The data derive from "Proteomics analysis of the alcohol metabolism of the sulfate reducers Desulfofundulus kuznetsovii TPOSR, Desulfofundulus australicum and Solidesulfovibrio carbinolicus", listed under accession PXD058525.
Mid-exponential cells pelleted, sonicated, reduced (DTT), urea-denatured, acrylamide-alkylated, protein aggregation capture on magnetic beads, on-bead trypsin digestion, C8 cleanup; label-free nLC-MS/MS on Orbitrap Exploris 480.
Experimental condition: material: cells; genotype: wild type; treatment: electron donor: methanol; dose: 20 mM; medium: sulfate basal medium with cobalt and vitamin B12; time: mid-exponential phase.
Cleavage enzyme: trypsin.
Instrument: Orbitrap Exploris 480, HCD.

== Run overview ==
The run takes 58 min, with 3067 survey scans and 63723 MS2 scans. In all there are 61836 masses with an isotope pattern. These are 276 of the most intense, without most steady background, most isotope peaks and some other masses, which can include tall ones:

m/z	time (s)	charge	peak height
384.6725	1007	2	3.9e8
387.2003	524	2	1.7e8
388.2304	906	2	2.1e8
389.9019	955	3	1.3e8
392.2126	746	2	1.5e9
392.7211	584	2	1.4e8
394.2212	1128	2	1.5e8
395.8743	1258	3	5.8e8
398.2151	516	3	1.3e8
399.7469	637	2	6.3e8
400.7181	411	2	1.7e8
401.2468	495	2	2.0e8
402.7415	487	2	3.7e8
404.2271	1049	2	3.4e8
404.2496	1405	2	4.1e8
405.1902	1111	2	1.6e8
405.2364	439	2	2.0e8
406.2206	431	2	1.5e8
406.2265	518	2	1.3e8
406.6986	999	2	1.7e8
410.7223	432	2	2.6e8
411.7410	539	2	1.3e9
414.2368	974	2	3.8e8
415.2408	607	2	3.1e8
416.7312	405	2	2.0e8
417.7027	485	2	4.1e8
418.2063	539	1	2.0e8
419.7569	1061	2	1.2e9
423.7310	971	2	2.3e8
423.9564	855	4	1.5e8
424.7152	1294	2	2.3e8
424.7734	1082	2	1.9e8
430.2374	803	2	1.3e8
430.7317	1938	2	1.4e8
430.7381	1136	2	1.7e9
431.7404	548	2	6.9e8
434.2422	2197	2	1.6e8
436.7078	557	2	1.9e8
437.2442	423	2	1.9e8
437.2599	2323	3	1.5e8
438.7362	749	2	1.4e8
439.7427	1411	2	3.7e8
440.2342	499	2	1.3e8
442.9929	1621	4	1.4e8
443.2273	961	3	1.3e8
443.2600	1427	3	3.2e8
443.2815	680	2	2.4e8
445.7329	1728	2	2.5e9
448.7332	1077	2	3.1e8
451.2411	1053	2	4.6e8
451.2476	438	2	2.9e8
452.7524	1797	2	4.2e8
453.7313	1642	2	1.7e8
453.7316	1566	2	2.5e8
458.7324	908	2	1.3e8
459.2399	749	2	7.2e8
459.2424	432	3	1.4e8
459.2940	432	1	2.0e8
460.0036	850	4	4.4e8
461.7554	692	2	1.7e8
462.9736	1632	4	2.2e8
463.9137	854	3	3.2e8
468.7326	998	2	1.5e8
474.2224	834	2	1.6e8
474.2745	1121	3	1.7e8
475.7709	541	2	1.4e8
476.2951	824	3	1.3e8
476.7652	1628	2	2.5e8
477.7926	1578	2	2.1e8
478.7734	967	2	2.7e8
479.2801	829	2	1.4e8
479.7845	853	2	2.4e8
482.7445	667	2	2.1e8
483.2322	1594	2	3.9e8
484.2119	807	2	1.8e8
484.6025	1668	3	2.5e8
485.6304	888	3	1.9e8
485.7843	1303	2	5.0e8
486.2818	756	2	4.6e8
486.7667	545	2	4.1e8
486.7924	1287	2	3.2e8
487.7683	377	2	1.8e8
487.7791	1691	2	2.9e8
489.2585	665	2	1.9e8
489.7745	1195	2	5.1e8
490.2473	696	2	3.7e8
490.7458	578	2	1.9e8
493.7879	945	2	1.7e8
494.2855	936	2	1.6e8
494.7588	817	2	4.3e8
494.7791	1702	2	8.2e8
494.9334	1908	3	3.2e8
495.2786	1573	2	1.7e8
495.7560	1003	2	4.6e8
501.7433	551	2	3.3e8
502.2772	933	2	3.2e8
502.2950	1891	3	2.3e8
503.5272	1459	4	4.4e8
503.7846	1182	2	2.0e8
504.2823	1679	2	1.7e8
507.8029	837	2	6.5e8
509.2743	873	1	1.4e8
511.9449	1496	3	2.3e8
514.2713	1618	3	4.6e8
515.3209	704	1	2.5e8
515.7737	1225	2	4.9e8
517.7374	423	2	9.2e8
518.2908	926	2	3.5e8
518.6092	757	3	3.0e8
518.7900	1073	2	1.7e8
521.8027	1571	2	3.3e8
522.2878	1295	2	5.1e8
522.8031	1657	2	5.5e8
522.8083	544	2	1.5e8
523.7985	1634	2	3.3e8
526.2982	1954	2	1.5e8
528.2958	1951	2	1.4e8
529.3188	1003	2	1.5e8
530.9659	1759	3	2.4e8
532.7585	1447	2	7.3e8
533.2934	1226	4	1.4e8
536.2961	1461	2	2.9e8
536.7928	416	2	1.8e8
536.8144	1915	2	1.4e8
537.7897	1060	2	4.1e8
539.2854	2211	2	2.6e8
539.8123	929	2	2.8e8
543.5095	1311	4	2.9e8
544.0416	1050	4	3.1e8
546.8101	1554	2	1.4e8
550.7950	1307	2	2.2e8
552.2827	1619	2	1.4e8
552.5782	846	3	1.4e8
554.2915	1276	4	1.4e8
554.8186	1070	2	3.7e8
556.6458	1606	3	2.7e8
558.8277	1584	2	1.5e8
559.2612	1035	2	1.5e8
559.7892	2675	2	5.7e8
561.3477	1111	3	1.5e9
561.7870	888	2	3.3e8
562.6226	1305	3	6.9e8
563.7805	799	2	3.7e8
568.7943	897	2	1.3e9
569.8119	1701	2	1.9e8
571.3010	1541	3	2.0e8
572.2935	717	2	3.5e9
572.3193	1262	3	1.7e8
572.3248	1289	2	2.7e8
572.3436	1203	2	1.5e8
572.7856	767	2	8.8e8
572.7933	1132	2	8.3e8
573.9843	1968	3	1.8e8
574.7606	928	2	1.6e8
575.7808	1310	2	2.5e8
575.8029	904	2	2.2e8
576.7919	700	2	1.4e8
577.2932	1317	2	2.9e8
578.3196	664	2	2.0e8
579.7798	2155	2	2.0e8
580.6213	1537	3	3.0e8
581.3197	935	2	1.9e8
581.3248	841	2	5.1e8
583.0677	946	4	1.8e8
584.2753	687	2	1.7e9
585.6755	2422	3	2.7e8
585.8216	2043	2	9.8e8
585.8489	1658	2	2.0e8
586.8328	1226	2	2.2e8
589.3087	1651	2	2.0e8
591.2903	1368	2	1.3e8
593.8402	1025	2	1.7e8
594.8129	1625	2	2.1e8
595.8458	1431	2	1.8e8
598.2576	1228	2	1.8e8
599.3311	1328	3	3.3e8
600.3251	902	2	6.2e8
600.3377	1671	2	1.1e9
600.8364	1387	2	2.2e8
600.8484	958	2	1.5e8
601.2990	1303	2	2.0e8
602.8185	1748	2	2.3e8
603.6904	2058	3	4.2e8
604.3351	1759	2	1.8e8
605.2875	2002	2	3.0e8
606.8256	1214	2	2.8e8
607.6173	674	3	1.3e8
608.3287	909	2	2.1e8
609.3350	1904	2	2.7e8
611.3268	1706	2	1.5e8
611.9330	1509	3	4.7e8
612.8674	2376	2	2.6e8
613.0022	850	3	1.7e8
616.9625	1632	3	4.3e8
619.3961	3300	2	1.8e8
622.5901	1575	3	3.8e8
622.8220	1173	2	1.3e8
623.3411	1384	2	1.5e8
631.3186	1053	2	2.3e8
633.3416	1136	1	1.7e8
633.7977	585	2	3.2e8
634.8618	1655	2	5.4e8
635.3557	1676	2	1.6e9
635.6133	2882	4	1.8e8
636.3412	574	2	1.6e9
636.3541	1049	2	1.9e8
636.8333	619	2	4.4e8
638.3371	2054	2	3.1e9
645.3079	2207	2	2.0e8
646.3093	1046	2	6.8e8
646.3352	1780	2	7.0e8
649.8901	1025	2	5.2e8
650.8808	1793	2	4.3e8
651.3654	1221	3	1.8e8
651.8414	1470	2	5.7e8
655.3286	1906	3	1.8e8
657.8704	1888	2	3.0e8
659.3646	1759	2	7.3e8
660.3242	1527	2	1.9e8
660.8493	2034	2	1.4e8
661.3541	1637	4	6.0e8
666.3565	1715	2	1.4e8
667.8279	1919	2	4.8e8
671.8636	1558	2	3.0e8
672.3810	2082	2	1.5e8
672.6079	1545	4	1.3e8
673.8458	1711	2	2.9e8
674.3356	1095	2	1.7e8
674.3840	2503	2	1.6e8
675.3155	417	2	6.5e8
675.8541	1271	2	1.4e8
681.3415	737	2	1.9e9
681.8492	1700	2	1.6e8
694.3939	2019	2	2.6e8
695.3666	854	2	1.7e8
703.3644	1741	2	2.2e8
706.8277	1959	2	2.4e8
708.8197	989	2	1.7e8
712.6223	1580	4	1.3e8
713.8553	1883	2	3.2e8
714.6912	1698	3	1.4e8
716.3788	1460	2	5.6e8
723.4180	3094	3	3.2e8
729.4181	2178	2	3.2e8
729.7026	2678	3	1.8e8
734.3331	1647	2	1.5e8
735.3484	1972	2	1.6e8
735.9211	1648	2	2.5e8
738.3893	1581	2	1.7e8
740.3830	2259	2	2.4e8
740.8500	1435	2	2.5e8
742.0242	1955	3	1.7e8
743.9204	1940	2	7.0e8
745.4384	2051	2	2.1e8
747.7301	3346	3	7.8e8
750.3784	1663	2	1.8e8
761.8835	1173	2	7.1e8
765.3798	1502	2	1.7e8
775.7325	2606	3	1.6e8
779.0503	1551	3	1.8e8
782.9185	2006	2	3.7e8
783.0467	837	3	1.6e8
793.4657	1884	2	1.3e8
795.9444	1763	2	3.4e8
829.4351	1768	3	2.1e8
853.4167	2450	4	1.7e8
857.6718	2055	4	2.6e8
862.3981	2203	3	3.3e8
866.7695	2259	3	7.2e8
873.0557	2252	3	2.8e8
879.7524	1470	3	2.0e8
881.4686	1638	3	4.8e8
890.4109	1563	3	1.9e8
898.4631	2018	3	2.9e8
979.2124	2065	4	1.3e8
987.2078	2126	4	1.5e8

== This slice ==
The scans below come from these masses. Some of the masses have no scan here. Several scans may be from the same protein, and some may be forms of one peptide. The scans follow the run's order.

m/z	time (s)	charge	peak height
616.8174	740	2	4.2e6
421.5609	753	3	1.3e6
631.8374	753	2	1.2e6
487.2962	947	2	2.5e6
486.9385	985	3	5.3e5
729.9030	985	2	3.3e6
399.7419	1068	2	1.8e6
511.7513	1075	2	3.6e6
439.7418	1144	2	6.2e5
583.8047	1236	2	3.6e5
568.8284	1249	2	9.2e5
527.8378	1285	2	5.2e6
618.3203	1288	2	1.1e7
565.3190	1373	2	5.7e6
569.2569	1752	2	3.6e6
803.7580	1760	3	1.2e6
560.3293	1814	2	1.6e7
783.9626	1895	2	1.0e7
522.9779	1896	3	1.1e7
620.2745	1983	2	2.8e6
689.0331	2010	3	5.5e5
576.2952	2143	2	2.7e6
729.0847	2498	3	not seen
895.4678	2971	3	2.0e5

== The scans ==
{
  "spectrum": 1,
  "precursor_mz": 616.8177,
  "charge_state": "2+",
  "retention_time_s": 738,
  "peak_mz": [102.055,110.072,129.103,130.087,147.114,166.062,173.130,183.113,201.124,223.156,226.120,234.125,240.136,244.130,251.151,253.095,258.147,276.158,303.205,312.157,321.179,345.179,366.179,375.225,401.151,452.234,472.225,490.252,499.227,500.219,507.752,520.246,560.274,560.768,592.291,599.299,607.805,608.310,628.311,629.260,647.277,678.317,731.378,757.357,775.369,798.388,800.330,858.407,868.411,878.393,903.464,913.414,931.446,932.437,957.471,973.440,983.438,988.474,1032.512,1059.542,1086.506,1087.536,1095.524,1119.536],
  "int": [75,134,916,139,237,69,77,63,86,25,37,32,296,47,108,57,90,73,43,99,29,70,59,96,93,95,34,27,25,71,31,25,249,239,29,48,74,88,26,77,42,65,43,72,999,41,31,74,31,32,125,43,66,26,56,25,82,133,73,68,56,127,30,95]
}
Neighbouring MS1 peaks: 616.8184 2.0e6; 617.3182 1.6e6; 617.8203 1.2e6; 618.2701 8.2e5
Peak assignments:
147.114	y1
276.158	y2
375.225	y3
490.252	y4
678.317	y6
775.369	y7
903.464	y8
452.234	y8(2+)
1032.512	y9
1119.536	y10
560.274	y10(2+)
201.124	b2
858.407	b8
957.471	b9
129.103	y1-H2O
130.087	y1-NH3
258.147	y2-H2O
757.357	y7-H2O
507.752	y9-H2O(2+)
183.113	b2-H2O
312.157	b3-H2O
173.130	a2
607.805	precursor-H2O(2+)
345.179	internal SEK
401.151	internal PGMD
500.219	internal PGMDV
629.260	internal PGMDVE
102.055	immonium E
608.310	precursor-H2O(2+) 13C
Candidate sequences:
* ISEKPGMDVEK (confident)
Protein: N-acetyltransferase (C3Y92_01725, A0A4P6HGG4, Solidesulfovibrio carbinolicus)

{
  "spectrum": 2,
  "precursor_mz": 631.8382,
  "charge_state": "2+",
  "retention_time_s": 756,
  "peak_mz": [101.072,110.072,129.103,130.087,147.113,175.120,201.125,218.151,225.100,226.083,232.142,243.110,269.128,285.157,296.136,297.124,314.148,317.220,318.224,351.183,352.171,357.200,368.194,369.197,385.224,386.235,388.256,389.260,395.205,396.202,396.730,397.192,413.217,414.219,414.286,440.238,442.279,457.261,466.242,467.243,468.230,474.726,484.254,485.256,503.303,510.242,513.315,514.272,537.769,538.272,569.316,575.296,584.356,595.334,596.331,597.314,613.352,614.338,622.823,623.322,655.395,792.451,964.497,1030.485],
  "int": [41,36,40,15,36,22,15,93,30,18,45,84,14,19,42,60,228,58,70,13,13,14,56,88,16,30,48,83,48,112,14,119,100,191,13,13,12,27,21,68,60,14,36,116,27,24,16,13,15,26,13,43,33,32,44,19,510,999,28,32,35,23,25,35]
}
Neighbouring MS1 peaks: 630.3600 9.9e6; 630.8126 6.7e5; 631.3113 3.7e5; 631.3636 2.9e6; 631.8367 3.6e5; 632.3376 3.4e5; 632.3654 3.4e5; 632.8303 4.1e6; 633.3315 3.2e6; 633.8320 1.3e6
Peak assignments:
175.120	y1
442.279	y4
513.315	y5
584.356	y6
655.395	y7
792.451	y8
396.730	y8(2+)
964.497	y10
575.296	y12(2+)
538.272	y11-NH3(2+)
296.136	b6-NH3(2+)
623.322	precursor-NH3(2+)
101.072	immonium Q
110.072	immonium H
Candidate sequences:
* LGQGDHAAAGPLR (fairly confident)
Protein: [Fe-S]-binding protein (C3Y92_12670, A0A4P6HLG0, Solidesulfovibrio carbinolicus)

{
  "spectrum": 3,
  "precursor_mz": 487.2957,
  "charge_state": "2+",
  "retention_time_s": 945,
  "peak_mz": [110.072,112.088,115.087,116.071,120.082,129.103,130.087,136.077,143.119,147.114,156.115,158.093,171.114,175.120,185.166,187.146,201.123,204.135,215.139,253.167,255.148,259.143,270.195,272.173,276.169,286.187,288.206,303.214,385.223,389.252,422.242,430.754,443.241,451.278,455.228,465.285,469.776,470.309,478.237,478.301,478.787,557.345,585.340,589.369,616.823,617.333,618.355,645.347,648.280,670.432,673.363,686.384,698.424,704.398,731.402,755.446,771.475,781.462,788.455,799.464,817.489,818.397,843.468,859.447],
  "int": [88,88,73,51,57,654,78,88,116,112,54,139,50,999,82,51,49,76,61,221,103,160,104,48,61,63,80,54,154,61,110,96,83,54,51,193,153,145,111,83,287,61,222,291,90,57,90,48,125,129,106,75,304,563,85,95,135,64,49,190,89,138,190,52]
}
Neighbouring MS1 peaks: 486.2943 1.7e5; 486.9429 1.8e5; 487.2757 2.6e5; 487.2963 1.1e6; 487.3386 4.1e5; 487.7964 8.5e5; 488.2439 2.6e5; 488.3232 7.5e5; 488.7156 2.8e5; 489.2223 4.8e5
Peak assignments:
175.120	y1
276.169	y2
389.252	y3
589.369	y5
704.398	y6
430.754	y7(2+)
270.195	b2
385.223	b3
585.340	b5
698.424	b6
799.464	b7
158.093	y1-NH3
259.143	y2-NH3
286.187	y5-H2O(2+)
686.384	y6-H2O
843.468	y7-NH3
422.242	y7-NH3(2+)
253.167	b2-NH3
455.228	b4-NH3
781.462	b7-H2O
557.345	a5
670.432	a6
771.475	a7
478.787	precursor-NH3(2+)
187.146	internal LT-CO
201.123	internal SI
215.139	internal LT
112.088	immonium R-NH3
Candidate sequences:
* LRDSILTR (confident)
Protein: N-acetyltransferase (C3Y92_01725, A0A4P6HGG4, Solidesulfovibrio carbinolicus)

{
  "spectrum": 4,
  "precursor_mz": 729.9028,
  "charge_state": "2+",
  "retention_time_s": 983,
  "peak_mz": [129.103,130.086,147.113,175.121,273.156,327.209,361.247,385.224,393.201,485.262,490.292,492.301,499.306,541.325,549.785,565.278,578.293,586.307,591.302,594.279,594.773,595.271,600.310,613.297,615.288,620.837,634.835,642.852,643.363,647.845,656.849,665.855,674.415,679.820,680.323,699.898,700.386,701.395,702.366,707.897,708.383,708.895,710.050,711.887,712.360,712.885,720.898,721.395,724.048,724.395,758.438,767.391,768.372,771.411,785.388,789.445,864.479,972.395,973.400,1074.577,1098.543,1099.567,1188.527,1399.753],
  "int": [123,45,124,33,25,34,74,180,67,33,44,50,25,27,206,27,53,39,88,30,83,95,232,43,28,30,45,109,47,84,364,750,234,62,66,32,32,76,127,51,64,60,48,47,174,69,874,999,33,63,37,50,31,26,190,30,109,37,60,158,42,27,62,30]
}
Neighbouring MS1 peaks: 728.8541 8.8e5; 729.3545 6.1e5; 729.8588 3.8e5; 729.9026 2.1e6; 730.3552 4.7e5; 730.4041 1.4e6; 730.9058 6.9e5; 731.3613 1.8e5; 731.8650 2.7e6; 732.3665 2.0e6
Peak assignments:
147.113	y1
361.247	y3
490.292	y4
674.415	y6
789.445	y7
1074.577	y9
385.224	b3
541.325	b4
785.388	b6
393.201	b6(2+)
485.262	b8(2+)
1098.543	b9
549.785	b9(2+)
600.310	b10(2+)
656.849	b11(2+)
129.103	y1-H2O
130.086	y1-NH3
586.307	y10-H2O(2+)
642.852	y11-H2O(2+)
767.391	b6-H2O
768.372	b6-NH3
591.302	b10-H2O(2+)
647.845	b11-H2O(2+)
720.898	precursor-H2O(2+)
721.395	precursor-NH3(2+)
Candidate sequences:
* RLDREDAIETIK (confident)
Protein: HypC/HybG/HupF family hydrogenase formation chaperone (hypC, A0A4P6HQI2, Solidesulfovibrio carbinolicus)

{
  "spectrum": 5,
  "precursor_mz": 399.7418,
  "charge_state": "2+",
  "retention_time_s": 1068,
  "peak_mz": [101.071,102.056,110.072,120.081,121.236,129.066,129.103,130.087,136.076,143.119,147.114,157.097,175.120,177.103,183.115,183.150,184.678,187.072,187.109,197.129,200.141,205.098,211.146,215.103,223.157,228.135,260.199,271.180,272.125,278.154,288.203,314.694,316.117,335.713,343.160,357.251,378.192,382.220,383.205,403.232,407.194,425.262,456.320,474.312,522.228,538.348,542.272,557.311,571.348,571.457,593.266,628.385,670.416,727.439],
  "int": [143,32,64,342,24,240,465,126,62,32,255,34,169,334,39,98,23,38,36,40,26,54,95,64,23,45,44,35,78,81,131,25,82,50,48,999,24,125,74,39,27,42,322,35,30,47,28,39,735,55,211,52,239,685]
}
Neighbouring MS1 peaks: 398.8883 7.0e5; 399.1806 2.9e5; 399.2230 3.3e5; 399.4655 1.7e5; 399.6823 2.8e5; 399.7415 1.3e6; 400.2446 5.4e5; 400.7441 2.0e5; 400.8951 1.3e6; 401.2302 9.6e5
Peak assignments:
147.114	y1
260.199	y2
357.251	y3
456.320	y4
571.348	y5
670.416	y6
335.713	y6(2+)
727.439	y7
129.066	b2
228.135	b3
343.160	b4
129.103	y1-H2O
130.087	y1-NH3
101.071	a2
200.141	a3
157.097	internal GV
183.150	internal PI-CO
187.109	internal VD-CO
197.129	internal VP
211.146	internal PI
215.103	internal VD
272.125	internal GVD
Candidate sequences:
* AGVDVPIK (confident)
Protein: nitrite reductase (cytochrome; ammonia-forming) (C3Y92_17155, A0A4P6HQ15, Solidesulfovibrio carbinolicus)

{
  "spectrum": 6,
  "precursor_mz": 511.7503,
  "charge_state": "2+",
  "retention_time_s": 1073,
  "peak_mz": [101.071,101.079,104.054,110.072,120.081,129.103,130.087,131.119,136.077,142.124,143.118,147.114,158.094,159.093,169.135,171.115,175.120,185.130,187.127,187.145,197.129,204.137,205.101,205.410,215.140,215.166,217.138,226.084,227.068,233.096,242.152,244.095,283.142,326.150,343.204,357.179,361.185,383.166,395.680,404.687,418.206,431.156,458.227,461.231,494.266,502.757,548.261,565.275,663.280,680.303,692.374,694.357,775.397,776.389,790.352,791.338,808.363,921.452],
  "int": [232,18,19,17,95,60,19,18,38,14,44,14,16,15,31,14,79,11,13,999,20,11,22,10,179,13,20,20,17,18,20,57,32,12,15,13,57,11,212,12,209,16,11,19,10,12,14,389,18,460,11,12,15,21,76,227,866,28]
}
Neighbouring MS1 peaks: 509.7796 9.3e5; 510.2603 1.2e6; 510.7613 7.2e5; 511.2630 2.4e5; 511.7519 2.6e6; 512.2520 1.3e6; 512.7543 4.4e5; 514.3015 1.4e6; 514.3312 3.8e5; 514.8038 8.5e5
Peak assignments:
175.120	y1
361.185	y3
418.206	y4
565.275	y5
283.142	y5(2+)
680.303	y6
808.363	y7
404.687	y7(2+)
921.452	y8
461.231	y8(2+)
215.140	b2
343.204	b3
458.227	b4
158.094	y1-NH3
663.280	y6-NH3
790.352	y7-H2O
791.338	y7-NH3
395.680	y7-H2O(2+)
197.129	b2-H2O
187.145	a2
242.152	internal LQ
244.095	internal QD
357.179	internal LQD
101.071	immonium Q
120.081	immonium F
Candidate sequences:
* TLQDFGGER (confident)
Protein: N-acetyltransferase (C3Y92_01725, A0A4P6HGG4, Solidesulfovibrio carbinolicus)

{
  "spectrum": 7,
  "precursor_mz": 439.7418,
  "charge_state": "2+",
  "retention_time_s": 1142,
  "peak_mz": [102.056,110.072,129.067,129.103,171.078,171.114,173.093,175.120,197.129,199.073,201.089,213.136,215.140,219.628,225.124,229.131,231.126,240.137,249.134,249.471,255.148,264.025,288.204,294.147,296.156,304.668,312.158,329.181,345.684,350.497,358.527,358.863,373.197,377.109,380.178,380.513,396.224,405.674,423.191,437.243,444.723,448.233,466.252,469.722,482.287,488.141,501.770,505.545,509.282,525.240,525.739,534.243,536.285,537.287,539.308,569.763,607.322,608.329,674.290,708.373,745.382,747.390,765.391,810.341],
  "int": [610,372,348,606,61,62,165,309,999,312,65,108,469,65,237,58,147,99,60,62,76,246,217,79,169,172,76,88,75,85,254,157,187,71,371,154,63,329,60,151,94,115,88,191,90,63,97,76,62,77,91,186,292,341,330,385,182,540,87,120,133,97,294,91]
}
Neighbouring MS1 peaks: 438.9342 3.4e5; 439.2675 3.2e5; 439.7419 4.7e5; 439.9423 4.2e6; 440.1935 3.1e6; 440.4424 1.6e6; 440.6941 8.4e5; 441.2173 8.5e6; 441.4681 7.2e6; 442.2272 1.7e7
Peak assignments:
175.120	y1
536.285	y4
607.322	y5
708.373	y6
765.391	y7
171.114	b2
345.684	y6-H2O(2+)
747.390	y7-H2O
Candidate sequences:
* LGTAFVDR (fairly confident)
Protein: [Fe-S]-binding protein (C3Y92_12670, A0A4P6HLG0, Solidesulfovibrio carbinolicus)

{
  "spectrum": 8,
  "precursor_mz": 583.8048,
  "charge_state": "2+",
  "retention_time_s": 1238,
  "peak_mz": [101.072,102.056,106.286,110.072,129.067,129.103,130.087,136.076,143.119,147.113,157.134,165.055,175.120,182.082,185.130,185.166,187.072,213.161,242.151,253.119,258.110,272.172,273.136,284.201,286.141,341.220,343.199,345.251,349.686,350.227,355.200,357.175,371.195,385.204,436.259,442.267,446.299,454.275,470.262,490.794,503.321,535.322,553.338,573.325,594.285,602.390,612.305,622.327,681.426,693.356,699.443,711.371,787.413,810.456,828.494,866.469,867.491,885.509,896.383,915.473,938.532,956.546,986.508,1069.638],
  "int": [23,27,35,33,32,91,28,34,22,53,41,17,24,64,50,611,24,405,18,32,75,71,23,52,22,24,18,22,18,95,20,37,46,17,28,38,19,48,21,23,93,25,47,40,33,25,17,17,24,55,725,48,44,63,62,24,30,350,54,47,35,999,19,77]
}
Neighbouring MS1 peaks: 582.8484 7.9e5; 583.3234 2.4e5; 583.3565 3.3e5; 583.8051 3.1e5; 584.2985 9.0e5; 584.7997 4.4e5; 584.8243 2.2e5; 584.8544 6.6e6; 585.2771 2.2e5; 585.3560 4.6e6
Peak assignments:
147.113	y1
573.325	y5
866.469	y8
594.285	b5
129.103	y1-H2O
130.087	y1-NH3
273.136	a2
110.072	immonium H
Candidate sequences:
* NWGHVPLTDK (fairly confident)
Protein: N-acetyltransferase (C3Y92_01725, A0A4P6HGG4, Solidesulfovibrio carbinolicus)

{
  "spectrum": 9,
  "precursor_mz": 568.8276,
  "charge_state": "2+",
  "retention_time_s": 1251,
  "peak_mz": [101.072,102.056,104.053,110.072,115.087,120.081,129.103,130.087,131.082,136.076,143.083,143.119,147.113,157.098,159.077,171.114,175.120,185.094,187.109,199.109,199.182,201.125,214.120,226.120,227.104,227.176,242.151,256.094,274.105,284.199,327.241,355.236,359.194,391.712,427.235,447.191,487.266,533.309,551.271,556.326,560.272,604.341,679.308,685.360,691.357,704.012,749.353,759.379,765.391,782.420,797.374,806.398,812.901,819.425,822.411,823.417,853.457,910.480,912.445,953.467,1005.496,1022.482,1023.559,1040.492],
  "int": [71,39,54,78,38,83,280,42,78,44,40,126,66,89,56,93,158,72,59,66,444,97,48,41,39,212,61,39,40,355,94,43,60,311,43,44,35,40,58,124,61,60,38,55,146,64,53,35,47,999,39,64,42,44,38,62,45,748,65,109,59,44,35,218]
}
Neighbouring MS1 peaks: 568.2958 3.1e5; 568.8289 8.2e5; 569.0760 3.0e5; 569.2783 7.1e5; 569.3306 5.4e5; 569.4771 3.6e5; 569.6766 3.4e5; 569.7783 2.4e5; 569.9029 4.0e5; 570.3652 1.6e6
Peak assignments:
175.120	y1
556.326	y5
685.360	y6
782.420	y7
391.712	y7(2+)
853.457	y8
427.235	y8(2+)
910.480	y9
1023.559	y10
227.176	b2
284.199	b3
355.236	b4
765.391	y7-NH3
199.182	a2
327.241	a4
143.119	internal LG-CO
171.114	internal LG
199.109	internal PE-CO
226.120	internal GAP
227.104	internal PE
242.151	internal LGA
102.056	immonium E
Candidate sequences:
* LLGAPEANPVR (confident)
Protein: [Fe-S]-binding protein (C3Y92_12670, A0A4P6HLG0, Solidesulfovibrio carbinolicus)

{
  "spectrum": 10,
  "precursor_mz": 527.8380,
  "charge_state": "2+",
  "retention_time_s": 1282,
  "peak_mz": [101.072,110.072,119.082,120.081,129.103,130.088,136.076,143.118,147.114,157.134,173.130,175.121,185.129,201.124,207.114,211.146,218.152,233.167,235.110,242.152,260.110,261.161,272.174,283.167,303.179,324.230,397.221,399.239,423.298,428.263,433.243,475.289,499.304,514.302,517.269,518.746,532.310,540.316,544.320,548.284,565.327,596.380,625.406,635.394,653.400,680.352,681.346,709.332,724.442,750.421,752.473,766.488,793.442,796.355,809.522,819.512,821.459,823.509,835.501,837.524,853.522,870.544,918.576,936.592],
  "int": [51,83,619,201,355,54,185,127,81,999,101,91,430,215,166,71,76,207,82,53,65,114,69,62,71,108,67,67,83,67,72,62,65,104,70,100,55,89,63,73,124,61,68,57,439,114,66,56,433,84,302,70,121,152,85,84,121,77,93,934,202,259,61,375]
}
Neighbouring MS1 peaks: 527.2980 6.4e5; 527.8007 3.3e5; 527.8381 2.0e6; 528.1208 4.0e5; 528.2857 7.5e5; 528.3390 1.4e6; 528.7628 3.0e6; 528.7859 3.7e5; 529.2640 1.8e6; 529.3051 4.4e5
Peak assignments: none
Candidate sequences: no reliable match

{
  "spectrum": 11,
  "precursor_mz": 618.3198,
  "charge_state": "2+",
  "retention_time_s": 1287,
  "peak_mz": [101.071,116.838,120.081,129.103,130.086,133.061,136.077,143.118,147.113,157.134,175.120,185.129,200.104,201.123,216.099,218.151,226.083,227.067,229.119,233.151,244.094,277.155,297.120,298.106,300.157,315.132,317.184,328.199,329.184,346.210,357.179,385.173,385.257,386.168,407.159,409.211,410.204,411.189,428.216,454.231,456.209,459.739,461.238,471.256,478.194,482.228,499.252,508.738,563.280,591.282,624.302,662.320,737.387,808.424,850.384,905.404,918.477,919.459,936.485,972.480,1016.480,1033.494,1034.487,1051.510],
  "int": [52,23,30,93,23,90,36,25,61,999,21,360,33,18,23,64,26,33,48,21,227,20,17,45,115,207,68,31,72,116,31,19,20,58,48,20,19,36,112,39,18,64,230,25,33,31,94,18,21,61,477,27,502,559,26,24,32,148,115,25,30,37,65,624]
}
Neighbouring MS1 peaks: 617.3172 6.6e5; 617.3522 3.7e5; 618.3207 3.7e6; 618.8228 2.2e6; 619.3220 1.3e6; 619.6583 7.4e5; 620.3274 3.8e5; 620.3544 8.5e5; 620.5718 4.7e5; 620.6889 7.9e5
Peak assignments:
147.113	y1
218.151	y2
346.210	y3
461.238	y4
624.302	y5
737.387	y6
808.424	y7
936.485	y8
1051.510	y9
185.129	b2
300.157	b3
428.216	b4
499.252	b5
129.103	y1-H2O
130.086	y1-NH3
201.123	y2-NH3
328.199	y3-H2O
329.184	y3-NH3
918.477	y8-H2O
919.459	y8-NH3
459.739	y8-H2O(2+)
1033.494	y9-H2O
1034.487	y9-NH3
410.204	b4-H2O
411.189	b4-NH3
482.228	b5-NH3
157.134	a2
471.256	a5
200.104	internal QA
216.099	internal DQ-CO
229.119	internal ID
244.094	internal DQ
277.155	internal LY
315.132	internal DQA
357.179	internal IDQ
407.159	internal YDQ
478.194	internal YDQA
101.071	immonium Q
136.077	immonium Y
Candidate sequences:
* AIDQALYDQAK (confident)
Protein: nitrite reductase (cytochrome; ammonia-forming) (C3Y92_17155, A0A4P6HQ15, Solidesulfovibrio carbinolicus)

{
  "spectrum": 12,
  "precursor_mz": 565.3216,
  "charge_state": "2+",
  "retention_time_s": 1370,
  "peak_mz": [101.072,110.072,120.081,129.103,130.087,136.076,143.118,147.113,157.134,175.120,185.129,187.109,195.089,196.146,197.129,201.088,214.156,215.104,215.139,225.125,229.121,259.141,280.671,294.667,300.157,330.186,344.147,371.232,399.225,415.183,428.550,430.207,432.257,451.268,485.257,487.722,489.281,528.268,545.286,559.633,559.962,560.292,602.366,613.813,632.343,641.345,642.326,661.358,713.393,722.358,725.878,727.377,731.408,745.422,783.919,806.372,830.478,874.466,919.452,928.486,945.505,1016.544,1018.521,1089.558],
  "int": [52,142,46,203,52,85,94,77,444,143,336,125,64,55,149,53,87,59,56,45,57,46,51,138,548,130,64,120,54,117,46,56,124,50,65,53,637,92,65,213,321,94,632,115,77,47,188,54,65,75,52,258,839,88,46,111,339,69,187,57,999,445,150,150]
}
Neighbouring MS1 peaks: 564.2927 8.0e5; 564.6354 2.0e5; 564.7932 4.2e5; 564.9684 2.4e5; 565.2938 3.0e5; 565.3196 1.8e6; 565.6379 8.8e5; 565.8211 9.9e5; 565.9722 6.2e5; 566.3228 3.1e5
Peak assignments:
175.120	y1
432.257	y4
489.281	y5
602.366	y6
731.408	y7
830.478	y8
945.505	y9
1016.544	y10
185.129	b2
300.157	b3
399.225	b4
528.268	b5
259.141	y2-NH3
713.393	y7-H2O
928.486	y9-NH3
157.134	a2
371.232	a4
187.109	internal DV-CO
215.104	internal DV
229.121	internal VE
344.147	internal DVE
415.183	internal ADVE
Candidate sequences:
* IADVEIGGVTR (fairly confident)
Protein: HypC/HybG/HupF family hydrogenase formation chaperone (hypC, A0A4P6HQI2, Solidesulfovibrio carbinolicus)

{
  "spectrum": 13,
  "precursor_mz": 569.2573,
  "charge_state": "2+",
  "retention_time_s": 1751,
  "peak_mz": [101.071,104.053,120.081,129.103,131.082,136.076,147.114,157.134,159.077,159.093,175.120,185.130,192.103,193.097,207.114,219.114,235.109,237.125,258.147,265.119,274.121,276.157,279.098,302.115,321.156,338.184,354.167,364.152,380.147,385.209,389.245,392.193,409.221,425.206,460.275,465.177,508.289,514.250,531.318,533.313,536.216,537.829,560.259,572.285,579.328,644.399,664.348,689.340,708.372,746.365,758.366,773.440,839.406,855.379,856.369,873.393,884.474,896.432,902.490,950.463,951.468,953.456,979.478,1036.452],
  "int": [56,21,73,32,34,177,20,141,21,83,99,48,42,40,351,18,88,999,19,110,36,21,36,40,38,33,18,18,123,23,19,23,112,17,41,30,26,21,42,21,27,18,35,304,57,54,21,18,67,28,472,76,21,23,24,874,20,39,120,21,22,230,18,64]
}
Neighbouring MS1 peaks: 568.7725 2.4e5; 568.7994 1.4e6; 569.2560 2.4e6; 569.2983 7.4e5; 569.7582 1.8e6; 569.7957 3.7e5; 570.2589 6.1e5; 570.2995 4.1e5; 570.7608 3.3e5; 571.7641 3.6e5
Peak assignments:
175.120	y1
338.184	y2
409.221	y3
572.285	y4
758.366	y5
873.393	y6
1036.452	y7
265.119	b2
380.147	b3
321.156	y2-NH3
392.193	y3-NH3
855.379	y6-H2O
856.369	y6-NH3
237.125	a2
274.121	internal DW-CO
279.098	internal YD
302.115	internal DW
465.177	internal YDW
536.216	internal DWYA
136.076	immonium Y
159.093	immonium W
Candidate sequences:
* TYDWYAYR (confident)
Protein: N-acetyltransferase (C3Y92_01725, A0A4P6HGG4, Solidesulfovibrio carbinolicus)
Probable co-eluting peptide: SFEELAAIEK/2 at m/z 568.80, with y1 147.114, b2 235.109, y2 276.157, b3 364.152, y4 460.275, y5 531.318, y6 644.399, y7 773.440, y8 902.490

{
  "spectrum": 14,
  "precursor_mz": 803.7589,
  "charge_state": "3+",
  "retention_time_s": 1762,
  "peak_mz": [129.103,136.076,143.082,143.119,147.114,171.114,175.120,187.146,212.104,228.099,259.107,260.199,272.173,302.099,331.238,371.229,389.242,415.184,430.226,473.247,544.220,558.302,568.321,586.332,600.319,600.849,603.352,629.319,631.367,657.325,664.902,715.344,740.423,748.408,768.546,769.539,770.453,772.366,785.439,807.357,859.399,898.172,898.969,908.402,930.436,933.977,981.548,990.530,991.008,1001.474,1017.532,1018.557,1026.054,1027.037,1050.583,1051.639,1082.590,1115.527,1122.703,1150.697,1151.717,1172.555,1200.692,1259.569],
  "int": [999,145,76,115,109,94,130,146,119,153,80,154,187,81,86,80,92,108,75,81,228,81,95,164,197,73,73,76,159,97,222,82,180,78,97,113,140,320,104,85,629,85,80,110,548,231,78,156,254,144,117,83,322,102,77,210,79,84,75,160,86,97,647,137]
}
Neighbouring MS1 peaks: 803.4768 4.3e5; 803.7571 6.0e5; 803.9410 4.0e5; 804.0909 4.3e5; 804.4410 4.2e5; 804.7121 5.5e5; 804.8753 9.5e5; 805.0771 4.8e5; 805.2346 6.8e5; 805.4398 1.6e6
Peak assignments:
175.120	y1
600.319	y4
715.344	y5
772.366	y6
859.399	y7
930.436	y8
1001.474	y9
1115.527	y10
1172.555	y11
1259.569	y12
933.977	y18(2+)
990.530	y19(2+)
1026.054	y20(2+)
1082.590	y21(2+)
430.226	b5
770.453	b8
1051.639	b11
1150.697	b12
740.423	b16(2+)
1017.532	y20-NH3(2+)
228.099	b3-H2O
1122.703	a12
143.082	internal AA
143.119	internal AV-CO
171.114	internal AV
259.107	internal SGN
371.229	internal LAVS
136.076	immonium Y
Candidate sequences:
* GSTLALARPLAVSGNAASGDYYVR (confident)
Protein: [Fe-S]-binding protein (C3Y92_12670, A0A4P6HLG0, Solidesulfovibrio carbinolicus)

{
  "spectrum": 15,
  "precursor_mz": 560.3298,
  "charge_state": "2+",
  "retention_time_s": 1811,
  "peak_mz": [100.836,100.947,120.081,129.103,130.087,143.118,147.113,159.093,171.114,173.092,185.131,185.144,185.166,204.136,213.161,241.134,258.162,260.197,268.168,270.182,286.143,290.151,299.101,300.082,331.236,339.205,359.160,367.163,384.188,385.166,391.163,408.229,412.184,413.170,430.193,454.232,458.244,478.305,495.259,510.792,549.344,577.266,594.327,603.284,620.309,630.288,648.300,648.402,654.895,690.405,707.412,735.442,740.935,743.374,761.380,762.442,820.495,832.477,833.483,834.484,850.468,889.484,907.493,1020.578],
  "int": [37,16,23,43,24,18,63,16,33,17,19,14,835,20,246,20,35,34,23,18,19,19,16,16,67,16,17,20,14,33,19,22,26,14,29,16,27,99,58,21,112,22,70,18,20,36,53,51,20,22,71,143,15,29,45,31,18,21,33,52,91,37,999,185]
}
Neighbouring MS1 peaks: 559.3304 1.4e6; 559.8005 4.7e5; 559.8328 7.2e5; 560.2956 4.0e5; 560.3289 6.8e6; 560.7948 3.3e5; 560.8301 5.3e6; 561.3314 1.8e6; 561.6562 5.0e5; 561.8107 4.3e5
Peak assignments:
147.113	y1
260.197	y2
331.236	y3
478.305	y4
549.344	y5
735.442	y7
850.468	y8
907.493	y9
1020.578	y10
510.792	y10(2+)
213.161	b2
270.182	b3
129.103	y1-H2O
130.087	y1-NH3
889.484	y9-H2O
454.232	b5-H2O
185.166	a2
143.118	internal LG-CO
171.114	internal LG
185.131	internal AI
286.143	internal LGD
290.151	internal AFA
359.160	internal GDSV
120.081	immonium F
Candidate sequences:
* VLGDSVAFAIK (confident)
Protein: nitrite reductase (cytochrome; ammonia-forming) (C3Y92_17155, A0A4P6HQ15, Solidesulfovibrio carbinolicus)

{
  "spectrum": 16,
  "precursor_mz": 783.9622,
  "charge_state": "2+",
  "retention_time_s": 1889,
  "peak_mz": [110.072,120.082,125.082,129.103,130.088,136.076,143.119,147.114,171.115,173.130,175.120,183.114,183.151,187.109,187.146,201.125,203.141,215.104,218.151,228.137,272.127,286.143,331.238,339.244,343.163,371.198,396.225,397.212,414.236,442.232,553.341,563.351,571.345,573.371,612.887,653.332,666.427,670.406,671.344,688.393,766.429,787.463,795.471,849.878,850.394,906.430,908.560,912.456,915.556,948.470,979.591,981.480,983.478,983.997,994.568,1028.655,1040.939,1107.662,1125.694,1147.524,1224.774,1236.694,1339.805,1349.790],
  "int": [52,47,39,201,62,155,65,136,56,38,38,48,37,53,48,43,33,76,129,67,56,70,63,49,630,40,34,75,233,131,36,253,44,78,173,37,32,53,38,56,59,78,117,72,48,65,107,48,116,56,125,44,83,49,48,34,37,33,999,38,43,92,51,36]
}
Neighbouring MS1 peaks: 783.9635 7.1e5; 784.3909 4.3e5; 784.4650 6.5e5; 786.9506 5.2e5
Relative to scan 5, the neutral mass is about 768.44 Da heavier. The peaks in common include scan 5's b3, b4 and y1. Moved by the same mass: scan 5's y2 to 1028.655 (y9 here), y3 to 1125.694 (y10 here), y4 to 1224.774 (y11 here), y5 to 1339.805 (y12 here).
Peak assignments:
147.114	y1
218.151	y2
331.238	y3
573.371	y5
688.393	y6
787.463	y7
915.556	y8
1028.655	y9
1125.694	y10
563.351	y10(2+)
1224.774	y11
612.887	y11(2+)
1339.805	y12
670.406	y12(2+)
228.137	b3
343.163	b4
442.232	b5
994.568	b10
1107.662	b11
1236.694	b12
1349.790	b13
129.103	y1-H2O
130.088	y1-NH3
201.125	y2-NH3
414.236	a5
187.109	internal VD-CO
215.104	internal VD
272.127	internal GVD
339.244	internal PIK
371.198	internal GVDV
553.341	internal PIKVD
666.427	internal PIKVDL
Candidate sequences:
* AGVDVPIKVDLELAK (confident)
Protein: nitrite reductase (cytochrome; ammonia-forming) (C3Y92_17155, A0A4P6HQ15, Solidesulfovibrio carbinolicus)

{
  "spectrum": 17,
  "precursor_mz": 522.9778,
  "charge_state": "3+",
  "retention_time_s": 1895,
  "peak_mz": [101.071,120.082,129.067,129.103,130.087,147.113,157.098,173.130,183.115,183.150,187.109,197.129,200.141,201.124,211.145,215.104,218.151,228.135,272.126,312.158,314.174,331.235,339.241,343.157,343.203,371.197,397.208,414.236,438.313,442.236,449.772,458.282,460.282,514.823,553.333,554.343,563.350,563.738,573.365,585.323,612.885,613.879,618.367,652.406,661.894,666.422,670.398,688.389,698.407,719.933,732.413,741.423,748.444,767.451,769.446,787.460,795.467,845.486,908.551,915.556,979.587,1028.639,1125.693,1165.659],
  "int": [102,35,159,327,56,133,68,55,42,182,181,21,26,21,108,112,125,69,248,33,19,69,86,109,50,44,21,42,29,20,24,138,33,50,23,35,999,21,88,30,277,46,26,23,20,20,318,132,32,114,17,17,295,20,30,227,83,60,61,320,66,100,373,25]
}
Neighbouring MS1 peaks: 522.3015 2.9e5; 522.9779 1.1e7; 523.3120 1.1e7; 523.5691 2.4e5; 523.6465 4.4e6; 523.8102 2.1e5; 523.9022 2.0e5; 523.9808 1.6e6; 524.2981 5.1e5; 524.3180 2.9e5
Same neutral mass as scan 16, at another charge and at about the same time. The peaks in common include that scan's y6, y7, y8, y9, y10, y10(2+), y11(2+) and y12(2+).
Peak assignments:
147.113	y1
218.151	y2
331.235	y3
460.282	y4
573.365	y5
688.389	y6
787.460	y7
915.556	y8
458.282	y8(2+)
1028.639	y9
514.823	y9(2+)
1125.693	y10
563.350	y10(2+)
612.885	y11(2+)
670.398	y12(2+)
719.933	y13(2+)
748.444	y14(2+)
129.067	b2
228.135	b3
442.236	b5
129.103	y1-H2O
130.087	y1-NH3
201.124	y2-NH3
769.446	y7-H2O
449.772	y8-NH3(2+)
554.343	y10-H2O(2+)
101.071	a2
200.141	a3
414.236	a5
157.098	internal GV
183.150	internal PI-CO
187.109	internal VD-CO
197.129	internal VP
211.145	internal PI
215.104	internal VD
272.126	internal GVD
312.158	internal DVP
314.174	internal VDV
339.241	internal PIK
371.197	internal GVDV
438.313	internal VPIK
553.333	internal PIKVD
666.422	internal PIKVDL
Candidate sequences:
* AGVDVPIKVDLELAK (confident)
Protein: nitrite reductase (cytochrome; ammonia-forming) (C3Y92_17155, A0A4P6HQ15, Solidesulfovibrio carbinolicus)

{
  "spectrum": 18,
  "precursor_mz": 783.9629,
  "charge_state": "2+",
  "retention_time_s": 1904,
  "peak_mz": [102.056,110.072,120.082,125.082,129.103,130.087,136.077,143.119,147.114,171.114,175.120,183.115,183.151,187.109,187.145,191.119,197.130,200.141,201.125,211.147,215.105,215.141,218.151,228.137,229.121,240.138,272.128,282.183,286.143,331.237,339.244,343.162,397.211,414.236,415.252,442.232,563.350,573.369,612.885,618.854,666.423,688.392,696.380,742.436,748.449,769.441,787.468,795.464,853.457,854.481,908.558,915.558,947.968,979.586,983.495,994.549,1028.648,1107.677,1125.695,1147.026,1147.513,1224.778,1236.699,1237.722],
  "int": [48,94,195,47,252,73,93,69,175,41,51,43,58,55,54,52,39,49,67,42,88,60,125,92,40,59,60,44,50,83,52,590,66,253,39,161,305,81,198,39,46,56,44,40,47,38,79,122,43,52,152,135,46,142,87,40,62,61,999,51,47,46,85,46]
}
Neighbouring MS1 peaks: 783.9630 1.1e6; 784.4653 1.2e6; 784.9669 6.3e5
The same neutral mass as scan 17, at another charge and at about the same time. Recurring here: that scan's y6, y7, y8, y9, y10, y10(2+), y11(2+) and y14(2+).
Peak assignments:
147.114	y1
218.151	y2
331.237	y3
573.369	y5
688.392	y6
787.468	y7
915.558	y8
1028.648	y9
1125.695	y10
563.350	y10(2+)
1224.778	y11
612.885	y11(2+)
748.449	y14(2+)
228.137	b3
343.162	b4
442.232	b5
994.549	b10
1236.699	b12
618.854	b12(2+)
129.103	y1-H2O
130.087	y1-NH3
201.125	y2-NH3
769.441	y7-H2O
1107.677	y10-H2O
200.141	a3
414.236	a5
183.151	internal PI-CO
187.109	internal VD-CO
197.130	internal VP
211.147	internal PI
215.105	internal VD
229.121	internal DL
272.128	internal GVD
339.244	internal PIK
666.423	internal PIKVDL
102.056	immonium E
Candidate sequences:
* AGVDVPIKVDLELAK (confident)
Protein: nitrite reductase (cytochrome; ammonia-forming) (C3Y92_17155, A0A4P6HQ15, Solidesulfovibrio carbinolicus)

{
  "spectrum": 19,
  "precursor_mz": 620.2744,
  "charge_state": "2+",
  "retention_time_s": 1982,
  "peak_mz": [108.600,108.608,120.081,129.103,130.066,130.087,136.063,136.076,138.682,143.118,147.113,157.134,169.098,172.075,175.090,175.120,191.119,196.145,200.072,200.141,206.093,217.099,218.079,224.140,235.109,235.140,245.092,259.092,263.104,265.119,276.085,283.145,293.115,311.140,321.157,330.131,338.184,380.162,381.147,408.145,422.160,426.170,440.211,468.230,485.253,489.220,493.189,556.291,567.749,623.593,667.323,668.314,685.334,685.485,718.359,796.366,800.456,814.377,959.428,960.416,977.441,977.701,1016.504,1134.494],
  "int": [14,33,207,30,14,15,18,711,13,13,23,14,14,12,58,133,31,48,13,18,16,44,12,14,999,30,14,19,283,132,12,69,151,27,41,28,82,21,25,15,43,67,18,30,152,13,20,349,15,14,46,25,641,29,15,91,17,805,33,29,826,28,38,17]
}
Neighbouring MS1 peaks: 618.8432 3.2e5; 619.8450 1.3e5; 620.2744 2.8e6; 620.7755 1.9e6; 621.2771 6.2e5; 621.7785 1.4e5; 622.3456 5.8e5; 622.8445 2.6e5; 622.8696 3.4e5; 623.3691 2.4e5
Peak assignments:
175.120	y1
338.184	y2
485.253	y3
556.291	y4
685.334	y5
814.377	y6
977.441	y7
489.220	y7(2+)
263.104	b2
426.170	b3
321.157	y2-NH3
468.230	y3-NH3
667.323	y5-H2O
796.366	y6-H2O
959.428	y7-H2O
960.416	y7-NH3
245.092	b2-H2O
235.109	a2
259.092	internal EE
265.119	internal YE-CO
283.145	internal FY-CO
293.115	internal YE
311.140	internal FY
330.131	internal EEA
422.160	internal YEE
120.081	immonium F
136.076	immonium Y
Candidate sequences:
* DFYEEAFYR (confident)
Protein: nitrite reductase (cytochrome; ammonia-forming) (C3Y92_17155, A0A4P6HQ15, Solidesulfovibrio carbinolicus)

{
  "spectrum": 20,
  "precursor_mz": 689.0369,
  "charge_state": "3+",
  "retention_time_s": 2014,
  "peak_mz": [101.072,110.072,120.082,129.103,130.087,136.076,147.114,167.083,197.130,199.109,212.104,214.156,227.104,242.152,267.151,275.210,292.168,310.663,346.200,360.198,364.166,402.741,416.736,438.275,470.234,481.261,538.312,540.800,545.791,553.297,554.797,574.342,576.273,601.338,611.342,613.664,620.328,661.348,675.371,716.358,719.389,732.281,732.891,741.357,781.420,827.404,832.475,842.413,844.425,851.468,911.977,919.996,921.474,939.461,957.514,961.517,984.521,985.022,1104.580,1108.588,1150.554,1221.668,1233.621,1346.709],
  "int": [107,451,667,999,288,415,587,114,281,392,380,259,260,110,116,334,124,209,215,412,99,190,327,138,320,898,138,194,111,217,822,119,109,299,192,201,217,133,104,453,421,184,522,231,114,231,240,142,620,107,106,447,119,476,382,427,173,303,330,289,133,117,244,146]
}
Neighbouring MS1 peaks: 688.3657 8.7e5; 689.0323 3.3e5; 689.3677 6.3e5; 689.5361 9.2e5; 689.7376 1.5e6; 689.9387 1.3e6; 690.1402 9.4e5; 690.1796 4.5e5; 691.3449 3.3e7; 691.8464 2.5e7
Peak assignments: none
Candidate sequences: unknown

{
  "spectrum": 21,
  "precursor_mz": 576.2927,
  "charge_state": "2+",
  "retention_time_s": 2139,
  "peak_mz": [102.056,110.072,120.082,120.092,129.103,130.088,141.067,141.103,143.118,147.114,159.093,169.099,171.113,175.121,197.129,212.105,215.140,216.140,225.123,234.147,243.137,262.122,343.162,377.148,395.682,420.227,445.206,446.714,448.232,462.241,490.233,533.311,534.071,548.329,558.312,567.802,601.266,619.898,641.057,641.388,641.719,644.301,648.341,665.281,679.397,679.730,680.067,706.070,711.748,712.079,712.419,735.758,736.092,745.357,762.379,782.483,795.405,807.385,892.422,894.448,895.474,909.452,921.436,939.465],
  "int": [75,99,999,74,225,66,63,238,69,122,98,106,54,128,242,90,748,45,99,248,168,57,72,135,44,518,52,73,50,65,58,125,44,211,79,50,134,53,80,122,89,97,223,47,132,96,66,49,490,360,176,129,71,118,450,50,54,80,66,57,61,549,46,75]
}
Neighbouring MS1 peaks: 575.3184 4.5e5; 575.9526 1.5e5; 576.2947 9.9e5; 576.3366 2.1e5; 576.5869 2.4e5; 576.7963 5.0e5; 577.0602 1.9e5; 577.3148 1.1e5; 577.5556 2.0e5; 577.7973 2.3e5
Peak assignments:
147.114	y1
234.147	y2
420.227	y3
533.311	y4
648.341	y5
762.379	y6
909.452	y7
243.137	b2
129.103	y1-H2O
130.088	y1-NH3
745.357	y6-NH3
892.422	y7-NH3
446.714	y7-NH3(2+)
225.123	b2-H2O
601.266	b5-H2O
102.056	a1
215.140	a2
262.122	internal FN
343.162	internal NDI
377.148	internal FND
490.233	internal LFND
120.082	immonium F
159.093	immonium W
Candidate sequences:
* ELFNDIWSK (confident)
Protein: N-acetyltransferase (C3Y92_01725, A0A4P6HGG4, Solidesulfovibrio carbinolicus)

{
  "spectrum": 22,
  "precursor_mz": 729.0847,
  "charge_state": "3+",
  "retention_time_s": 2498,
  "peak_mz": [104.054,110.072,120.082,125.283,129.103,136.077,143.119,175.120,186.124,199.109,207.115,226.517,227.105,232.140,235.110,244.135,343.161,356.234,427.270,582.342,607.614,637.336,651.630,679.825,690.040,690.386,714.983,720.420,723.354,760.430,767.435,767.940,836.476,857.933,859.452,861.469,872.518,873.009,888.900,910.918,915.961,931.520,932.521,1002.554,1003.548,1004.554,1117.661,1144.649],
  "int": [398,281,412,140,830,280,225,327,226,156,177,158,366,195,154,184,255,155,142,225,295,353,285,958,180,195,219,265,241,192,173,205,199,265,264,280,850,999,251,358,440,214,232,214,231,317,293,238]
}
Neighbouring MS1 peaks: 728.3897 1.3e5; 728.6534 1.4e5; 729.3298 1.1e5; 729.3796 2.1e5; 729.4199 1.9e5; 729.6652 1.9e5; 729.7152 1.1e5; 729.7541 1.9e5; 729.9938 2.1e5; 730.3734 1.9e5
Against scan 17, this peptide measures about 618.32 Da heavier. Moved by the same mass, divided by the ion's charge: scan 17's y2 to 836.476 (y7 here), y8(2+) to 767.435 (y13(2+) here), y10(2+) to 872.518 (y15(2+) here).
Peak assignments:
175.120	y1
232.140	y2
637.336	y5
836.476	y7
767.435	y13(2+)
872.518	y15(2+)
343.161	b4
931.520	y8-H2O
932.521	y8-NH3
136.077	immonium Y
767.940	y13(2+) 13C
Candidate sequences:
* AGVDVPIKVDLELAKYLEGR (fairly confident)
Protein: nitrite reductase (cytochrome; ammonia-forming) (C3Y92_17155, A0A4P6HQ15, Solidesulfovibrio carbinolicus)

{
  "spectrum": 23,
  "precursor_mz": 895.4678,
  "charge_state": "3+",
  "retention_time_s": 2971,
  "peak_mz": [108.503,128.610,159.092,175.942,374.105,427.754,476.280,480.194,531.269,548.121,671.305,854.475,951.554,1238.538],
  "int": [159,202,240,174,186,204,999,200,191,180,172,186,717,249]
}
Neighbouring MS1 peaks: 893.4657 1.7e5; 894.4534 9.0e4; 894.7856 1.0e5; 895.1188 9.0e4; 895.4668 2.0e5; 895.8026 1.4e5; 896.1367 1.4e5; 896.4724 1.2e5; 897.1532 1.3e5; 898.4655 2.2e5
Peak assignments:
531.269	y4
854.475	y7
427.754	y7(2+)
951.554	y8
476.280	y8(2+)
1238.538	b9
159.092	immonium W
Candidate sequences:
* YPWEIYRDDPLWVPPLIPMQR (tentative)
Protein: N-acetyltransferase (C3Y92_01725, A0A4P6HGG4, Solidesulfovibrio carbinolicus), if the peptide is right

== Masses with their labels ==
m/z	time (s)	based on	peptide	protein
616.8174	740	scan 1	ISEKPGMDVEK	N-acetyltransferase (A0A4P6HGG4)
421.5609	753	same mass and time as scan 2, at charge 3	LGQGDHAAAGPLR	[Fe-S]-binding protein (A0A4P6HLG0)
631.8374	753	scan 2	LGQGDHAAAGPLR	[Fe-S]-binding protein (A0A4P6HLG0)
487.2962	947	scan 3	LRDSILTR	N-acetyltransferase (A0A4P6HGG4)
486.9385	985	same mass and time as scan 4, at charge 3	RLDREDAIETIK	hypC
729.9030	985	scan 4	RLDREDAIETIK	hypC
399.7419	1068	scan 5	AGVDVPIK	nitrite reductase (cytochrome; ammonia-forming) (A0A4P6HQ15)
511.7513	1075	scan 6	TLQDFGGER	N-acetyltransferase (A0A4P6HGG4)
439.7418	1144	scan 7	LGTAFVDR	[Fe-S]-binding protein (A0A4P6HLG0)
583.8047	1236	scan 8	NWGHVPLTDK	N-acetyltransferase (A0A4P6HGG4)
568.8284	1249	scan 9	LLGAPEANPVR	[Fe-S]-binding protein (A0A4P6HLG0)
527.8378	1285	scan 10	unknown	-
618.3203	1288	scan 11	AIDQALYDQAK	nitrite reductase (cytochrome; ammonia-forming) (A0A4P6HQ15)
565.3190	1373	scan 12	IADVEIGGVTR	hypC
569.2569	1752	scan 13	TYDWYAYR	N-acetyltransferase (A0A4P6HGG4)
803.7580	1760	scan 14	GSTLALARPLAVSGNAASGDYYVR	[Fe-S]-binding protein (A0A4P6HLG0)
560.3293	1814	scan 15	VLGDSVAFAIK	nitrite reductase (cytochrome; ammonia-forming) (A0A4P6HQ15)
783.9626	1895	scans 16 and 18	AGVDVPIKVDLELAK	nitrite reductase (cytochrome; ammonia-forming) (A0A4P6HQ15)
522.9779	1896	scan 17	AGVDVPIKVDLELAK	nitrite reductase (cytochrome; ammonia-forming) (A0A4P6HQ15)
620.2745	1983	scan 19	DFYEEAFYR	nitrite reductase (cytochrome; ammonia-forming) (A0A4P6HQ15)
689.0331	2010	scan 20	unknown	-
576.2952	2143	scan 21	ELFNDIWSK	N-acetyltransferase (A0A4P6HGG4)
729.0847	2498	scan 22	AGVDVPIKVDLELAKYLEGR	nitrite reductase (cytochrome; ammonia-forming) (A0A4P6HQ15)
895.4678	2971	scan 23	YPWEIYRDDPLWVPPLIPMQR (uncertain)	N-acetyltransferase (A0A4P6HGG4), if the peptide is right

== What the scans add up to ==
- Scans 1, 3, 6, 8, 13 and 21: 6 peptides of N-acetyltransferase (C3Y92_01725, A0A4P6HGG4, Solidesulfovibrio carbinolicus). These scans cover residues 170-188, 192-199, 221-239 and 360-368 of its 379 residues. Scan 23 may belong here too.
- Scans 2, 7, 9 and 14: 4 peptides of [Fe-S]-binding protein (C3Y92_12670, A0A4P6HLG0, Solidesulfovibrio carbinolicus). These scans cover residues 403-423 and 470-504 of its 579 residues.
- Scans 4 and 12: 2 peptides of HypC/HybG/HupF family hydrogenase formation chaperone (hypC, A0A4P6HQI2, Solidesulfovibrio carbinolicus). These scans cover residues 16-26 and 53-64 of its 75 residues.
- Scans 5, 11, 15, 16, 17, 18, 19 and 22: 6 peptides of nitrite reductase (cytochrome; ammonia-forming) (C3Y92_17155, A0A4P6HQ15, Solidesulfovibrio carbinolicus). These scans cover residues 384-403, 424-434 and 446-465 of its 488 residues.